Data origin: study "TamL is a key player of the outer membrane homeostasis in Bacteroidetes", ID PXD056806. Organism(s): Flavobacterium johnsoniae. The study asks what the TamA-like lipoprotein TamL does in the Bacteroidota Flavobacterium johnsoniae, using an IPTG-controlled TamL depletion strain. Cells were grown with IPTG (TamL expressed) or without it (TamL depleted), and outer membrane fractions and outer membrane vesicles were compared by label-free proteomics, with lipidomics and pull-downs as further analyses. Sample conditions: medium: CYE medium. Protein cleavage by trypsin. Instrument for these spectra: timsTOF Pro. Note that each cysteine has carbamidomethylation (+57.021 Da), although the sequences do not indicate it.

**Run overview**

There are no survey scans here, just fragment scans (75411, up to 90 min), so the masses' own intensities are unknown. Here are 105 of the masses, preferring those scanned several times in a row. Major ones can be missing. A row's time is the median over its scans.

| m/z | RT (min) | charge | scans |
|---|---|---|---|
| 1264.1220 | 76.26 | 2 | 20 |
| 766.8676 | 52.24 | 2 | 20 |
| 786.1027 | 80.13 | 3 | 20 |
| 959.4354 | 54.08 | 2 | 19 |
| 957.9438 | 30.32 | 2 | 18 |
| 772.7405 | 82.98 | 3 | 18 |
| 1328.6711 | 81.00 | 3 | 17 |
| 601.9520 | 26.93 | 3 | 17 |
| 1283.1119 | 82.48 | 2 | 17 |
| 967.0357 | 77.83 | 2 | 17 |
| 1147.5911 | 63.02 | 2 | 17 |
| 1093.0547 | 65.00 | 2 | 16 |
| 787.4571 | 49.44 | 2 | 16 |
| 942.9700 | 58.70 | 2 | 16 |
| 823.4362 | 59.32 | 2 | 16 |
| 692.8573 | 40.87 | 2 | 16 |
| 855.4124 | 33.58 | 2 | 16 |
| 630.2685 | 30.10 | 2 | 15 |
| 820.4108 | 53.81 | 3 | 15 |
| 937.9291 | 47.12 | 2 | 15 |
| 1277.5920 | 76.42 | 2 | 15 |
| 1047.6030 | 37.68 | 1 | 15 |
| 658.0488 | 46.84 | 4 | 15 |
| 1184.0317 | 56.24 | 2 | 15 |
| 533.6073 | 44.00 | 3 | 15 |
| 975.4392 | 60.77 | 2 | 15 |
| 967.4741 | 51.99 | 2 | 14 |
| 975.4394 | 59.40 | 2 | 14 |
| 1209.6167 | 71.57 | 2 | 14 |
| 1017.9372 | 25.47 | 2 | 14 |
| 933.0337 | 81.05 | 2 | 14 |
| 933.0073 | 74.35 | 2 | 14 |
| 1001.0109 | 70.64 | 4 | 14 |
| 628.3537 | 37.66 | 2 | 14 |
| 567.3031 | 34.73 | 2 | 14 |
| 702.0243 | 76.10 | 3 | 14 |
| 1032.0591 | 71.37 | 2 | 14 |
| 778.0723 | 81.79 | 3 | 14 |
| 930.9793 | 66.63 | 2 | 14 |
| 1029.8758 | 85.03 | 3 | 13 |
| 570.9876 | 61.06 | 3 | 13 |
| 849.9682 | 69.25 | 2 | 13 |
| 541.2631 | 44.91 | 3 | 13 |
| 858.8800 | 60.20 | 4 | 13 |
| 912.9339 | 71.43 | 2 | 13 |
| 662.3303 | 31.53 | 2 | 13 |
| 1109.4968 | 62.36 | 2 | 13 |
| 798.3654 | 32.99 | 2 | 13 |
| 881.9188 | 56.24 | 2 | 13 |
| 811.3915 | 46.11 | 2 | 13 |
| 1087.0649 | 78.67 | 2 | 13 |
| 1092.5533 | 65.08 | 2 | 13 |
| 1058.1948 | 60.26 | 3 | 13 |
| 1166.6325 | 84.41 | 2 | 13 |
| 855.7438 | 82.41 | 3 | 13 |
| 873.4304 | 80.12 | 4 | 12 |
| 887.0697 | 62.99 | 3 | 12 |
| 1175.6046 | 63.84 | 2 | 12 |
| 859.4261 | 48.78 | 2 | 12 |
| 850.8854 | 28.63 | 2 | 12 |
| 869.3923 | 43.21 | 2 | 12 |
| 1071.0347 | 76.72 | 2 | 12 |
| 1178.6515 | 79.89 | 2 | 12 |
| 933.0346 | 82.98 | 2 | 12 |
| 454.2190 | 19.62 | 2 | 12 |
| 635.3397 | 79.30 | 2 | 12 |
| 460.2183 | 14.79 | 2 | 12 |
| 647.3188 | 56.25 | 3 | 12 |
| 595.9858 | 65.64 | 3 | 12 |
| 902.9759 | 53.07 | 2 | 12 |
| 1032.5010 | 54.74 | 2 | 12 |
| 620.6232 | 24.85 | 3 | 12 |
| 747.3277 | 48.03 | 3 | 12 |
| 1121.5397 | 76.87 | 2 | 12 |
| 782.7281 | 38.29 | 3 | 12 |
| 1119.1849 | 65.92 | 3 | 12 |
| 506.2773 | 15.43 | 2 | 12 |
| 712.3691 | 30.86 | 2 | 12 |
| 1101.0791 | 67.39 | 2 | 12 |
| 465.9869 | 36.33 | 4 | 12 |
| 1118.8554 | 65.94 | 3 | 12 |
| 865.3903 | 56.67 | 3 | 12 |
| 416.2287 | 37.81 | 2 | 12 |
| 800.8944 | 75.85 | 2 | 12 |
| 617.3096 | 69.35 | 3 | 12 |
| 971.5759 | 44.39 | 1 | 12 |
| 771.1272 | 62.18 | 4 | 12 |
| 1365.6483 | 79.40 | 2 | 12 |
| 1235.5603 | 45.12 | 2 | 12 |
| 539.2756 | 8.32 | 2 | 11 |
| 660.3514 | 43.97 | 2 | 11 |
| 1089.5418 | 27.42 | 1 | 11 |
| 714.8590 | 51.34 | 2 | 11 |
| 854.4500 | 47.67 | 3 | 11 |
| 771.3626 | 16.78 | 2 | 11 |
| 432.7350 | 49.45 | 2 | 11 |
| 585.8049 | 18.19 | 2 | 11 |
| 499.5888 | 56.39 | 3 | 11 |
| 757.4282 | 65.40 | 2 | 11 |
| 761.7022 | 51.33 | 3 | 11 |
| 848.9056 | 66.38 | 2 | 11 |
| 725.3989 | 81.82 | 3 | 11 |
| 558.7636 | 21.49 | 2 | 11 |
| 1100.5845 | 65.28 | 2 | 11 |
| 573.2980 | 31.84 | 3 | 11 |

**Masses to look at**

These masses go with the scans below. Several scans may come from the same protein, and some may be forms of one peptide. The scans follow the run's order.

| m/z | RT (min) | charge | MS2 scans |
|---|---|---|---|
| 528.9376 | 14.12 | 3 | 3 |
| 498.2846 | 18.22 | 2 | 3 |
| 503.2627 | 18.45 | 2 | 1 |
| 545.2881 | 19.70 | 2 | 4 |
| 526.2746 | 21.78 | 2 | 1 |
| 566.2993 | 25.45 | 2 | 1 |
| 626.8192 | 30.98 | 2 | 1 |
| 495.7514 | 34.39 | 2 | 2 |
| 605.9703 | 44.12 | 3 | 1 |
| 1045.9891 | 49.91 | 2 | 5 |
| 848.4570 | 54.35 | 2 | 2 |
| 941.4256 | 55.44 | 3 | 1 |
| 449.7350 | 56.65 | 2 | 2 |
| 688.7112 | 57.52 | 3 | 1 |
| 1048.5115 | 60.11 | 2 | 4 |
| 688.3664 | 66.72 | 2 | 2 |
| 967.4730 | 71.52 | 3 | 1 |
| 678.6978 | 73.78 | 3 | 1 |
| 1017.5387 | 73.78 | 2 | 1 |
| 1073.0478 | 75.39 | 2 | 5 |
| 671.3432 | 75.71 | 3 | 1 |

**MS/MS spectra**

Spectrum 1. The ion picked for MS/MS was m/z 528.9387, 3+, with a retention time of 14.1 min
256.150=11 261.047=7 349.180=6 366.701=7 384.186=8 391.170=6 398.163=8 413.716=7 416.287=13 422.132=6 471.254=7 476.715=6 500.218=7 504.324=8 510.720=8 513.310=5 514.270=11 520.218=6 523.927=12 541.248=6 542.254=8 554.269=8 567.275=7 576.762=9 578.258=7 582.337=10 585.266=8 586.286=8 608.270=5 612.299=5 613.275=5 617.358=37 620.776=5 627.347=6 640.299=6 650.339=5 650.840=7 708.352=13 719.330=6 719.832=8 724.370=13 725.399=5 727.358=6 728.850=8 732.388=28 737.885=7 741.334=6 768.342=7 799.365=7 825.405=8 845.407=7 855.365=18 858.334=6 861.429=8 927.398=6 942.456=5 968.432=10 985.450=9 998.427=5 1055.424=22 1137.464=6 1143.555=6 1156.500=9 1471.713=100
Peak labels:
416.287 y4
617.358 y6 +NS
732.388 y7 +D
366.701 y7²⁺
861.429 y8 +E
1143.555 y11 +PAN
650.339 y12²⁺ +R
1471.713 y14 +GD
724.370 b7
968.432 b9 +ED
585.266 b11²⁺ +NS
727.358 y14-H2O²⁺
650.840 y12²⁺ isotope
Assignment: LGDRPANEDNSVVAK, 99%

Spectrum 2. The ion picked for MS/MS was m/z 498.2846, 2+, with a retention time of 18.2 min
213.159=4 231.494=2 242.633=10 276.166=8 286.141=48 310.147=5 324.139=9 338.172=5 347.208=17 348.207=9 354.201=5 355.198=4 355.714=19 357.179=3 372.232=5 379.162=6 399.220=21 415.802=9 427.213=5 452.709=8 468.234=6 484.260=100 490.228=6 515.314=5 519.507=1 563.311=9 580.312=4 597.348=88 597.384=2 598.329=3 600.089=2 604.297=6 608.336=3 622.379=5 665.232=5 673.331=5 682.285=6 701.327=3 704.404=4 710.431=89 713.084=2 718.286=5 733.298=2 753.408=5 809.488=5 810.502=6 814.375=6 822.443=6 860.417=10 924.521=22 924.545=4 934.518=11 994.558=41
Peak labels:
276.166 y2 +TR
347.208 y3 +A
484.260 y4 +H
242.633 y4²⁺
597.348 y5 +I
710.431 y6 +I
355.714 y6²⁺
809.488 y7 +V
924.521 y8 +D
286.141 b3 +ADV
399.220 b4 +I
580.312 y5-NH3
213.159 int(VI)
310.147 int(HAT)
Assignment: ADVIIHATR, 99%

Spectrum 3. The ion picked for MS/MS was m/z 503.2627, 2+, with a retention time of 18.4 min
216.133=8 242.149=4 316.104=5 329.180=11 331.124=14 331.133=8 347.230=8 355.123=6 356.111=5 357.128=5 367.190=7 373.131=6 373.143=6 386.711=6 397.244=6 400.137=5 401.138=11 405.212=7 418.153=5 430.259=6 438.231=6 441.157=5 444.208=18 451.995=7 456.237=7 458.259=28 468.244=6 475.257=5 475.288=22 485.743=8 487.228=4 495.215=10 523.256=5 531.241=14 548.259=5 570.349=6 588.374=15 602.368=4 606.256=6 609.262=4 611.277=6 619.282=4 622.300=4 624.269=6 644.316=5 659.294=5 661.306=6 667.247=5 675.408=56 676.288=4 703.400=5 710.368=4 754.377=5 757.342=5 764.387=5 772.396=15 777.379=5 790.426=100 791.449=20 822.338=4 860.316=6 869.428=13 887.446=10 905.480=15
Peak labels:
347.230 y3 +ISK
475.288 y4 +Q
588.374 y5 +L
675.408 y6 +S
790.426 y7 +D
331.124 b3 +TND
418.153 b4 +S
531.241 b5 +L
659.294 b6 +Q
772.396 b7 +I
216.133 y2-H2O
458.259 y4-NH3
386.711 y7-H2O²⁺
887.446 y8-NH3
401.138 b4-NH3
754.377 b7-H2O
242.149 int(LQ)
329.180 int(SLQ)
444.208 int(DSLQ)
Assignment: TNDSLQISK, 99%

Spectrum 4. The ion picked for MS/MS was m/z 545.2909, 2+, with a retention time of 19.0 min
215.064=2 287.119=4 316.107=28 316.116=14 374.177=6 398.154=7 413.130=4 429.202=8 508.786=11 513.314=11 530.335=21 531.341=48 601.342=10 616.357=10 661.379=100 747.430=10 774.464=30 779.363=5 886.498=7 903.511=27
Peak labels:
530.335 y4
661.379 y5 +M
774.464 y6 +L
903.511 y7 +E
316.116 b3 +GEE
429.202 b4 +L
513.314 y4-NH3
886.498 y7-NH3
374.177 int(ELM)
Assignment: GEELMINKR, 99%

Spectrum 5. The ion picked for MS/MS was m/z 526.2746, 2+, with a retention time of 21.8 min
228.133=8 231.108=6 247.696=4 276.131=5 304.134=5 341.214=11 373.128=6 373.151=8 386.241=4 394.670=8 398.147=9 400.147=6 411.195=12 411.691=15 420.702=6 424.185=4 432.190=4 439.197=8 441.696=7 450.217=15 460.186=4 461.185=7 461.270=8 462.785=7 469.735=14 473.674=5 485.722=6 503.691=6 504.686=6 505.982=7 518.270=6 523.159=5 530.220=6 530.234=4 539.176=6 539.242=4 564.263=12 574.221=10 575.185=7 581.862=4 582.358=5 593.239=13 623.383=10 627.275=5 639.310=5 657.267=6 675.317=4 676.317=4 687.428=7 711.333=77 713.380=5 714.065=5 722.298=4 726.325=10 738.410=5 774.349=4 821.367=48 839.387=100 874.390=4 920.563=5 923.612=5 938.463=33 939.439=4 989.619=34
Peak labels:
711.333 y6
839.387 y7 +Q
938.463 y8 +V
469.735 y8²⁺
411.195 y7-H2O²⁺
411.691 y7-NH3²⁺
228.133 int(VQ)
Assignment: IVQSYDQAK, 90%

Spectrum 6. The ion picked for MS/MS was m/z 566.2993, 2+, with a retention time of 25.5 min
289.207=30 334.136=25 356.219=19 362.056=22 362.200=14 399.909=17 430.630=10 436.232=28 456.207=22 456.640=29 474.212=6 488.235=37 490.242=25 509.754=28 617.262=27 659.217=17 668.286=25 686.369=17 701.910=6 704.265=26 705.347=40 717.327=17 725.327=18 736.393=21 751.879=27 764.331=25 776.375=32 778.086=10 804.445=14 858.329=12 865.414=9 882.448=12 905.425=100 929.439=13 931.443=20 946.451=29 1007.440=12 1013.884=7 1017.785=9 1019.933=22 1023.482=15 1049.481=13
Peak labels:
362.200 y3 +NTK
705.347 y6 +VDE
776.375 y7 +A
905.425 y8 +E
509.754 y9²⁺ +L
356.219 b3 +ILE
474.212 y4-NH3
Assignment: ILEAVDENTK, 99%

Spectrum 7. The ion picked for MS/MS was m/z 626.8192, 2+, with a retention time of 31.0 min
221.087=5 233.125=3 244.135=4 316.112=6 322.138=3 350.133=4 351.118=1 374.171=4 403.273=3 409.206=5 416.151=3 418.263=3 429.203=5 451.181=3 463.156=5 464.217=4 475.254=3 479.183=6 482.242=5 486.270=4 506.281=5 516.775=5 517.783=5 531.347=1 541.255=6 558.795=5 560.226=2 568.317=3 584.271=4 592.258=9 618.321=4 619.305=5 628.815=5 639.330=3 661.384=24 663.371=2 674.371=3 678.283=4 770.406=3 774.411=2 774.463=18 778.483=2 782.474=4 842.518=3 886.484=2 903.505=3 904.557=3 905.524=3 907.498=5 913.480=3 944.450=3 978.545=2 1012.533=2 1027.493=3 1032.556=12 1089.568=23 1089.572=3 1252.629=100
Against scan 4, the neutral mass is about 163.06 Da heavier. Recurring here: scan 4's y5, y6 and y7. Moved by the same mass: that scan's b3 to 479.183 (b4 here), b4 to 592.258 (b5 here).
Peak labels:
661.384 y5
774.463 y6 +L
903.505 y7 +E
1032.556 y8 +E
516.775 y8²⁺
1089.572 y9 +G
350.133 b3 +YGE
479.183 b4 +E
592.258 b5 +L
886.484 y7-NH3
322.138 a3
451.181 a4
1252.629 precursor
316.112 int(GEE)
374.171 int(ELM)
Assignment: YGEELMINKR, 99%

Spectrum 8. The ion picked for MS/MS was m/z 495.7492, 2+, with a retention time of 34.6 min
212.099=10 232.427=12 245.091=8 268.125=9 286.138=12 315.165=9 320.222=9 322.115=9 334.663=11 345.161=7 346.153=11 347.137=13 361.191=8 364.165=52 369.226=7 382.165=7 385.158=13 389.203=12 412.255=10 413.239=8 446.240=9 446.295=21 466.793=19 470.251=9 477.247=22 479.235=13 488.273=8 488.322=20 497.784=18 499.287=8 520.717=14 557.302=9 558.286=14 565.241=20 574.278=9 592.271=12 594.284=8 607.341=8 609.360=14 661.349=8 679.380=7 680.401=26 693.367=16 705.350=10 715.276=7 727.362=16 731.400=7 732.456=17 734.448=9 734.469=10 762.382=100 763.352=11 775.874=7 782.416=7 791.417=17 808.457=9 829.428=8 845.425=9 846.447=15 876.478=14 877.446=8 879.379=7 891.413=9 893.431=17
Peak labels:
364.165 y3 +CGK
477.247 y4 +I
592.271 y5 +D
705.350 y6 +I
762.382 y7 +G
891.413 y8 +E
286.138 b3 +VEG
346.153 y3-H2O
347.137 y3-NH3
268.125 b3-H2O
Assignment: VEGIDICGK, 99%

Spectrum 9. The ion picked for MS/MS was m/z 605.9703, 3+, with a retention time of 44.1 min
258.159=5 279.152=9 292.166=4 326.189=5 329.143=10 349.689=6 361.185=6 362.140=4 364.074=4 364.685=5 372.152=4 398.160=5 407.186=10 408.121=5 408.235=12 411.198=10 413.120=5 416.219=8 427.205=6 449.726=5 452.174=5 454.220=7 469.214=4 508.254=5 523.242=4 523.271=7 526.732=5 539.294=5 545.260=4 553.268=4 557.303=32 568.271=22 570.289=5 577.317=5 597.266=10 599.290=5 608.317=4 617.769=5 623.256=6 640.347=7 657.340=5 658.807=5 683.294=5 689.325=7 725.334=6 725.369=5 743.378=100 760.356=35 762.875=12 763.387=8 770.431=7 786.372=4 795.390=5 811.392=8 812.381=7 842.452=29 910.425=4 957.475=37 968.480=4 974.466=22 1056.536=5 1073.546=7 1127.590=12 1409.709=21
Peak labels:
557.303 y5
279.152 y5²⁺
743.378 y6 +W
842.452 y7 +V
957.475 y8 +D
1056.536 y9 +V
1127.590 y10 +A
1409.709 y13 +PGQ
762.875 y14²⁺ +D
292.166 b2 +YK
407.186 b3 +D
689.325 b6 +PGQ
760.356 b7 +A
974.466 b9 +VD
1073.546 b10 +V
539.294 y5-H2O
725.369 y6-H2O
411.198 int(SSHV)
568.271 int(PGQAVD)
Assignment: YKDPGQAVDVWSSHVK, 99%

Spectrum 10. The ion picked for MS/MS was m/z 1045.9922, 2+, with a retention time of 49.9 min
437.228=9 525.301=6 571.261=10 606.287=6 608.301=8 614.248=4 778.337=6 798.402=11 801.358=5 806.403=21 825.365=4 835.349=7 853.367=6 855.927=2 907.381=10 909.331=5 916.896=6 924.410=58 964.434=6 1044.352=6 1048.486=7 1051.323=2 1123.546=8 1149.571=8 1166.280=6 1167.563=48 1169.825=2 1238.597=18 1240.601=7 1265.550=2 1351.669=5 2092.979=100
Peak labels:
806.403 y7
1167.563 y10 +PTY
1238.597 y11 +A
1351.669 y12 +L
853.367 b7
924.410 b8 +A
1149.571 y10-H2O
835.349 b7-H2O
907.381 b8-NH3
Assignment: FGYEDQLAPTYSNQTQTK, 60%

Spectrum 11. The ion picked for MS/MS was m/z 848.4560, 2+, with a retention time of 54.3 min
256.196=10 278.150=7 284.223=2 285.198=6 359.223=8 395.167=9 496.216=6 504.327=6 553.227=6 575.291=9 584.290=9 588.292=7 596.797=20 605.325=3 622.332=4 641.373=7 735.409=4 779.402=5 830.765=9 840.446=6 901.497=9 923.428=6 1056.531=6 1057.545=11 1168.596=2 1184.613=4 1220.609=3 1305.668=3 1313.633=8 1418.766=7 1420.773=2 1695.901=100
Peak labels:
278.150 y2 +MK
504.327 y4 +LL
1056.531 y9
1184.613 y10 +Q
1313.633 y11 +E
596.797 b11²⁺
1305.668 b12 +L
1418.766 b13 +L
584.290 y10-NH3²⁺
588.292 b11-NH3²⁺
256.196 a3
1695.901 precursor
395.167 int(HQE)
Assignment: GLIVEQGTHQELLMK, 90%

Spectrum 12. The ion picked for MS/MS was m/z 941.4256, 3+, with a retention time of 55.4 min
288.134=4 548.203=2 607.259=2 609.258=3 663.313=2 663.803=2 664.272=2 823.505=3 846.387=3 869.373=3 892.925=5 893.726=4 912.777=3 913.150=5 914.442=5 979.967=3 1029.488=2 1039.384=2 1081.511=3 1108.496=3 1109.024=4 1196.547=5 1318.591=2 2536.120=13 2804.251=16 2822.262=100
Peak labels:
663.313 y12²⁺
892.925 y17²⁺
1029.488 y20²⁺ +TGD
1108.496 y22²⁺ +GT
1318.591 y26²⁺
288.134 b2 +WT
607.259 b5 +FGD
664.272 b6 +G
2822.262 precursor
Assignment: WTFGDGTTGDGTTVTHTYNAAGTYEAK, 90%

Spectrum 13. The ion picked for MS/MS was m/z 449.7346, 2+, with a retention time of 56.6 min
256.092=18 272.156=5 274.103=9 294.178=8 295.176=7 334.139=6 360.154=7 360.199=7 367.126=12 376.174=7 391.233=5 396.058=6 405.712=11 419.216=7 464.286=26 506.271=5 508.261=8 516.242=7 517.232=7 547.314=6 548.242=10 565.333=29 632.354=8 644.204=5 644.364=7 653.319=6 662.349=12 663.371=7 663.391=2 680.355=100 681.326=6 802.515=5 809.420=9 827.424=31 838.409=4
Peak labels:
294.178 y2 +FK
464.286 y4 +GL
565.333 y5 +T
680.355 y6 +D
827.424 y7 +F
334.139 b3 +AFD
547.314 y5-H2O
662.349 y6-H2O
809.420 y7-H2O
256.092 int(DTG-H2O)
274.103 int(DTG)
Assignment: AFDTGLFK, 99%

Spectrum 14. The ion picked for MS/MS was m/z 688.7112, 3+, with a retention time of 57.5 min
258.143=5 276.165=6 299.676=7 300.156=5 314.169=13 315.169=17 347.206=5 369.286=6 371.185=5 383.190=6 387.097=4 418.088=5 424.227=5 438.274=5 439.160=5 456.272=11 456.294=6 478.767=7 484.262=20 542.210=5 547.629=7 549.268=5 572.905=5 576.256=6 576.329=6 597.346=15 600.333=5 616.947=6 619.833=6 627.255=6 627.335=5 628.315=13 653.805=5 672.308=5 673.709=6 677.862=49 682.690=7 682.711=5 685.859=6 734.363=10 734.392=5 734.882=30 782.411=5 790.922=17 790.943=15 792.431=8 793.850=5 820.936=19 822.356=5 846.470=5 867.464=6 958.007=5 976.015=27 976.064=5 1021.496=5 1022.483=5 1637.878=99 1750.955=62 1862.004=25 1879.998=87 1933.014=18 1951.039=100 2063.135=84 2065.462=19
Compared with scan 2, this peptide measures about 1068.56 Da heavier. Recurring here: scan 2's y2, y3, y4 and y5.
Peak labels:
276.165 y2 +TR
347.206 y3 +A
484.262 y4 +H
597.346 y5 +I
576.329 y10²⁺
790.922 y14²⁺
1637.878 y15 +G
1750.955 y16 +L
1879.998 y17 +E
627.335 y17³⁺
1951.039 y18 +A
976.015 y18²⁺
314.169 b3 +IAE
628.315 b12²⁺
677.862 b13²⁺ +V
734.392 b14²⁺ +I
790.943 b15²⁺ +I
867.464 y16-NH3²⁺
1862.004 y17-H2O
1933.014 y18-H2O
782.411 b15-NH3²⁺
682.711 precursor-H2O³⁺
300.156 int(ELG)
Assignment: IAELGLNSDRADVIIHATR, 99%

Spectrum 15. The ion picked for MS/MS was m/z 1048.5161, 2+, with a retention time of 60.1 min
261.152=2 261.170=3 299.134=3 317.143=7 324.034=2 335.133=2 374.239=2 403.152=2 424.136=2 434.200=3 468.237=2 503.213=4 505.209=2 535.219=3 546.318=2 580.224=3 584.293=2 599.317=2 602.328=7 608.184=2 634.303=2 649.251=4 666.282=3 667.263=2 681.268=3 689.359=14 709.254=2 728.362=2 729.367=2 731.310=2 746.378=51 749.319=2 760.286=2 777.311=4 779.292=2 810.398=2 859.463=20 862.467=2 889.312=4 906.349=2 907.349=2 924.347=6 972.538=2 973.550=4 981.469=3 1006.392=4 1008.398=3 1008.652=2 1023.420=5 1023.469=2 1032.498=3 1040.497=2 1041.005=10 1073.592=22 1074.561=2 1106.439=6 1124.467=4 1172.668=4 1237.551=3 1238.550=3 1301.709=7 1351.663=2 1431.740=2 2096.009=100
Peak labels:
261.152 y2 +NK
374.239 y3 +I
602.328 y6 +GGN
689.359 y7 +S
746.378 y8 +G
859.463 y9 +I
972.538 y10 +L
1073.592 y11 +T
1172.668 y12 +V
1301.709 y13 +E
317.143 b3 +TNT
503.213 b5 +AD
666.282 b6 +Y
924.347 b8 +EE
1023.420 b9 +V
1124.467 b10 +T
1237.551 b11 +L
728.362 y8-H2O
729.367 y8-NH3
299.134 b3-H2O
649.251 b6-NH3
777.311 b7-H2O
906.349 b8-H2O
907.349 b8-NH3
1006.392 b9-NH3
2096.009 precursor
1238.550 b11 isotope
Assignment: TNTADYEEVTLIGSGGNINK, 99%

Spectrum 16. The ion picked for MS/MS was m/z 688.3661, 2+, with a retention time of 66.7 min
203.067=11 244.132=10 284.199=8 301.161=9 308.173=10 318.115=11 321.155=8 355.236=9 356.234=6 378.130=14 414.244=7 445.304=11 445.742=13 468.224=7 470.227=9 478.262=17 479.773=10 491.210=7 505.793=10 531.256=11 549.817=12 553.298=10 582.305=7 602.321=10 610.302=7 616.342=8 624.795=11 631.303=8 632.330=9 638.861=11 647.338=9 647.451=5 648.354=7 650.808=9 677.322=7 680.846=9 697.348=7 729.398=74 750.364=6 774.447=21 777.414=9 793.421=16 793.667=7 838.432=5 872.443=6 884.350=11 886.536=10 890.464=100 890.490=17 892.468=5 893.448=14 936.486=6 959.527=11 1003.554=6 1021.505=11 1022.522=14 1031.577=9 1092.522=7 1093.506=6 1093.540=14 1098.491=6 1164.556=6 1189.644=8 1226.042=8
Peak labels:
478.262 y4
632.330 y6 +PG
729.398 y7 +P
892.468 y8 +Y
1021.505 y9 +E
1092.522 y10 +A
284.199 b3 +GLL
355.236 b4 +A
647.338 b6 +EY
Assignment: GLLAEYPPGSPFK, 99%

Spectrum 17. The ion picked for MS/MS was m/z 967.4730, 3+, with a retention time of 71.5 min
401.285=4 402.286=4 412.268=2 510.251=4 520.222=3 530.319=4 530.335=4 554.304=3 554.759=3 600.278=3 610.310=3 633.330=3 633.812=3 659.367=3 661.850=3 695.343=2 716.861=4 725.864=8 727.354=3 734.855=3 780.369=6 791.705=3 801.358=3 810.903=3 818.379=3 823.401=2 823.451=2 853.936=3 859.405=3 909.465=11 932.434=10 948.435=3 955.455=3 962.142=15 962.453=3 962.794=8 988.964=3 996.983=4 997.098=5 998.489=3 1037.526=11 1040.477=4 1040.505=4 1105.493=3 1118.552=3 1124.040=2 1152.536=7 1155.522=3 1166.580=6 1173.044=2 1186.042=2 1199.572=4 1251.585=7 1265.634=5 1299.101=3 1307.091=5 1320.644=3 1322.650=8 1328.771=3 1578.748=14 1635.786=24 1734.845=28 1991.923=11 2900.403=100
Peak labels:
401.285 y3 +ILR
530.335 y4 +E
659.367 y5 +E
909.465 y7 +SY
1037.526 y8 +Q
1166.580 y9 +E
633.330 y10²⁺ +V
1199.572 y21²⁺
780.369 b6
520.222 b9²⁺ +SGD
1152.536 b10 +L
1265.634 b11 +I
1322.650 b12 +G
725.864 b13²⁺ +Q
1578.748 b14 +Q
1635.786 b15 +G
818.379 b15²⁺
1734.845 b16 +V
932.434 b17²⁺ +E
1991.923 b18 +Q
1186.042 b21²⁺ +SYE
1307.091 b23²⁺ +EI
1320.644 y23-H2O²⁺
716.861 b13-H2O²⁺
859.405 b16-NH3²⁺
2900.403 precursor
Assignment: KNPYYNSGDLIGQQGVEQSYEEILR, 99%

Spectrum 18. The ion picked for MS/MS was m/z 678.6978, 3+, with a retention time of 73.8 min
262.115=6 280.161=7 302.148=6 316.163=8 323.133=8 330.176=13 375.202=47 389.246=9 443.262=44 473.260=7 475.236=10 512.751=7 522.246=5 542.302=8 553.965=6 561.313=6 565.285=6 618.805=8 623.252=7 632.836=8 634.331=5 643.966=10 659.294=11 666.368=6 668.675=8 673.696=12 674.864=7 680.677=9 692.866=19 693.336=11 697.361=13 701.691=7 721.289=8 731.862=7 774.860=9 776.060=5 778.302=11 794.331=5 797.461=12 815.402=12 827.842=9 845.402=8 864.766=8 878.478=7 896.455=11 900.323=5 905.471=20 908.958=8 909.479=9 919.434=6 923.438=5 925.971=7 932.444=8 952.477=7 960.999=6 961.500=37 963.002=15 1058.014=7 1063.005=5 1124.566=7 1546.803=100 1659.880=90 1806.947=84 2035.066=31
Peak labels:
797.461 y6
1546.803 y12
1659.880 y13 +L
553.965 y13³⁺
1806.947 y14 +F
960.999 y15²⁺ +N
375.202 b3 +LNF
632.836 y10-H2O²⁺
952.477 y15-NH3²⁺
634.331 b5-NH3
Assignment: LNFLYTQNDKINYFLK, 90%

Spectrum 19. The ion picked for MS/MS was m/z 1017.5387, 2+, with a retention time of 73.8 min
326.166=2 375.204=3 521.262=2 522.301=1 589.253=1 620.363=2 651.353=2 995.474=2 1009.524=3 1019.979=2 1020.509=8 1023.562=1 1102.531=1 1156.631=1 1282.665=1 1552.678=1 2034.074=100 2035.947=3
Peak labels:
1282.665 y10
375.204 b3 +LNF
651.353 b5 +LY
1023.562 y8-NH3
2034.074 precursor
Assignment: LNFLYTQNDKINYFLK, 60%

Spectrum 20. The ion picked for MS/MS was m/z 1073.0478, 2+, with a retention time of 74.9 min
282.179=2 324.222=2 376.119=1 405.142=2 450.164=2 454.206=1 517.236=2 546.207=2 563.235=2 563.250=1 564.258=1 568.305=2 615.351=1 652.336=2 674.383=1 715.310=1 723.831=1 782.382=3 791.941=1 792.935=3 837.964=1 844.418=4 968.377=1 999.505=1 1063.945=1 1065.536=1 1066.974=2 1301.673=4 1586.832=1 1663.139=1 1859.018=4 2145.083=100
Peak labels:
782.382 y7
1301.673 y12
1859.018 y17
450.164 b4
563.250 b5 +L
844.418 b8 +PLA
2145.083 precursor
Assignment: GNDYLPLAPAHTLMNGFSVK, 90%

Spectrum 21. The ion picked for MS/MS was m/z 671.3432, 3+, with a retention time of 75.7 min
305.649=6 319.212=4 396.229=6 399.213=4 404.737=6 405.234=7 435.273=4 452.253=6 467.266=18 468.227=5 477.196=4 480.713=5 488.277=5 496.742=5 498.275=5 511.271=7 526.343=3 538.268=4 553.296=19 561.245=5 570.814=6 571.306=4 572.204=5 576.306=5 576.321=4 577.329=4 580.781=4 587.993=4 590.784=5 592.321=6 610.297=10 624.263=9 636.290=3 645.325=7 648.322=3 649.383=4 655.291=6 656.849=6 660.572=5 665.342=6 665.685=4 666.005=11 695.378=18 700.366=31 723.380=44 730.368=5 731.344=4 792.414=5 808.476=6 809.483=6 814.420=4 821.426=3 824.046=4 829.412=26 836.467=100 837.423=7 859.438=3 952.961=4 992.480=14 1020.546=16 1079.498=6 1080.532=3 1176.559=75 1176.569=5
Peak labels:
452.253 y4
553.296 y5 +T
700.366 y6 +F
829.412 y7 +E
992.480 y8 +Y
496.742 y8²⁺
1079.498 y9 +S
1176.559 y10 +P
645.325 y11²⁺ +L
610.297 b5
305.649 b5²⁺
723.380 b6 +L
836.467 b7 +L
467.266 b8²⁺ +P
1020.546 b9 +S
592.321 b10²⁺ +Y
730.368 b12²⁺ +EF
808.476 a7
665.342 precursor-H2O³⁺
477.196 int(PSYE)
624.263 int(PSYEF)
809.483 a7 isotope
Assignment: IFHPDLLPSYEFTFASK, 99%

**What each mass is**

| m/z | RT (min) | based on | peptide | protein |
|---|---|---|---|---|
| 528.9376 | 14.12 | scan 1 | LGDRPANEDNSVVAK | TonB-dependent receptor (A5FD15) |
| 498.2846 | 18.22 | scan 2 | ADVIIHATR | Ppx/GppA phosphatase (A0A1M6XVZ3) |
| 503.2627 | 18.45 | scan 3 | TNDSLQISK | TonB-dependent receptor (A5FD15) |
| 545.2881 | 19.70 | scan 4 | GEELMINKR | Peptidoglycan glycosyltransferase (A5FJX5) |
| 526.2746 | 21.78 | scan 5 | IVQSYDQAK | ABC transporter substrate-binding protein (A0A1J7BZB3) |
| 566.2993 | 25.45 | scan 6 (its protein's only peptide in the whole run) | ILEAVDENTK | hisC (rests on one peptide) |
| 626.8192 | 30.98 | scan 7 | YGEELMINKR | Peptidoglycan glycosyltransferase (A5FJX5) |
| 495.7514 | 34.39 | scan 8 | VEGIDICGK | Peptidoglycan glycosyltransferase (A5FJX5) |
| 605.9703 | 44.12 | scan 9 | YKDPGQAVDVWSSHVK | Peptidoglycan glycosyltransferase (A5FJX5) |
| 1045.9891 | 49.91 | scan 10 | FGYEDQLAPTYSNQTQTK (uncertain) | TonB-dependent receptor (A5FD15), if the peptide is right |
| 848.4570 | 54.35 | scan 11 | GLIVEQGTHQELLMK | ABC-type multidrug transport system, ATPase and permease component (A0A1M5IPG6) |
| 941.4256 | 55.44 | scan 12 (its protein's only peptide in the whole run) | WTFGDGTTGDGTTVTHTYNAAGTYEAK | PKD domain containing protein (A5FLY5) (rests on one peptide) |
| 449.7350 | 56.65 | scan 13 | AFDTGLFK | ABC-type multidrug transport system, ATPase and permease component (A0A1M5IPG6) |
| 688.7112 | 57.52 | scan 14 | IAELGLNSDRADVIIHATR | Ppx/GppA phosphatase (A0A1M6XVZ3) |
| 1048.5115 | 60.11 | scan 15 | TNTADYEEVTLIGSGGNINK | Ppx/GppA phosphatase (A0A1M6XVZ3) |
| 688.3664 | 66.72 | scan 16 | GLLAEYPPGSPFK | Peptidoglycan glycosyltransferase (A5FJX5) |
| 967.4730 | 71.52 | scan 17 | KNPYYNSGDLIGQQGVEQSYEEILR | Peptidoglycan glycosyltransferase (A5FJX5) |
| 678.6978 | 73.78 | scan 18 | LNFLYTQNDKINYFLK | TonB-dependent receptor (A5FD15) |
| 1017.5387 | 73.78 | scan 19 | LNFLYTQNDKINYFLK (uncertain) | TonB-dependent receptor (A5FD15), if the peptide is right |
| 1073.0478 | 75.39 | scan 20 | GNDYLPLAPAHTLMNGFSVK | TonB-dependent receptor (A5FD15) |
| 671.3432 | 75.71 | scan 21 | IFHPDLLPSYEFTFASK | ABC transporter substrate-binding protein (A0A1J7BZB3) |

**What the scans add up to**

- Scans 1, 3, 18 and 20: 4 peptides of TonB-dependent receptor (Fjoh_3901, A5FD15). These scans cover residues 62-70, 497-512, 618-637 and 651-665 of its 734 residues. Scans 10 and 19 may belong here too.
- Scans 2, 14 and 15: 3 peptides of Ppx/GppA phosphatase (SAMN05444388_1023, A0A1M6XVZ3). These scans cover residues 191-210 and 244-262 of its 296 residues.
- Scans 4, 7, 8, 9, 16 and 17: 6 peptides of Peptidoglycan glycosyltransferase (Fjoh_1455, A5FJX5). These scans cover residues 168-192, 238-247, 299-311, 377-392 and 514-522 of its 657 residues.
- Scans 5 and 21: 2 peptides of ABC transporter substrate-binding protein (BKM63_01795, A0A1J7BZB3). These scans cover residues 221-229 and 362-378 of its 380 residues.
- Scans 11 and 13: 2 peptides of ABC-type multidrug transport system, ATPase and permease component (SAMN05444388_102198, A0A1M5IPG6). These scans cover residues 5-12 and 553-567 of its 584 residues.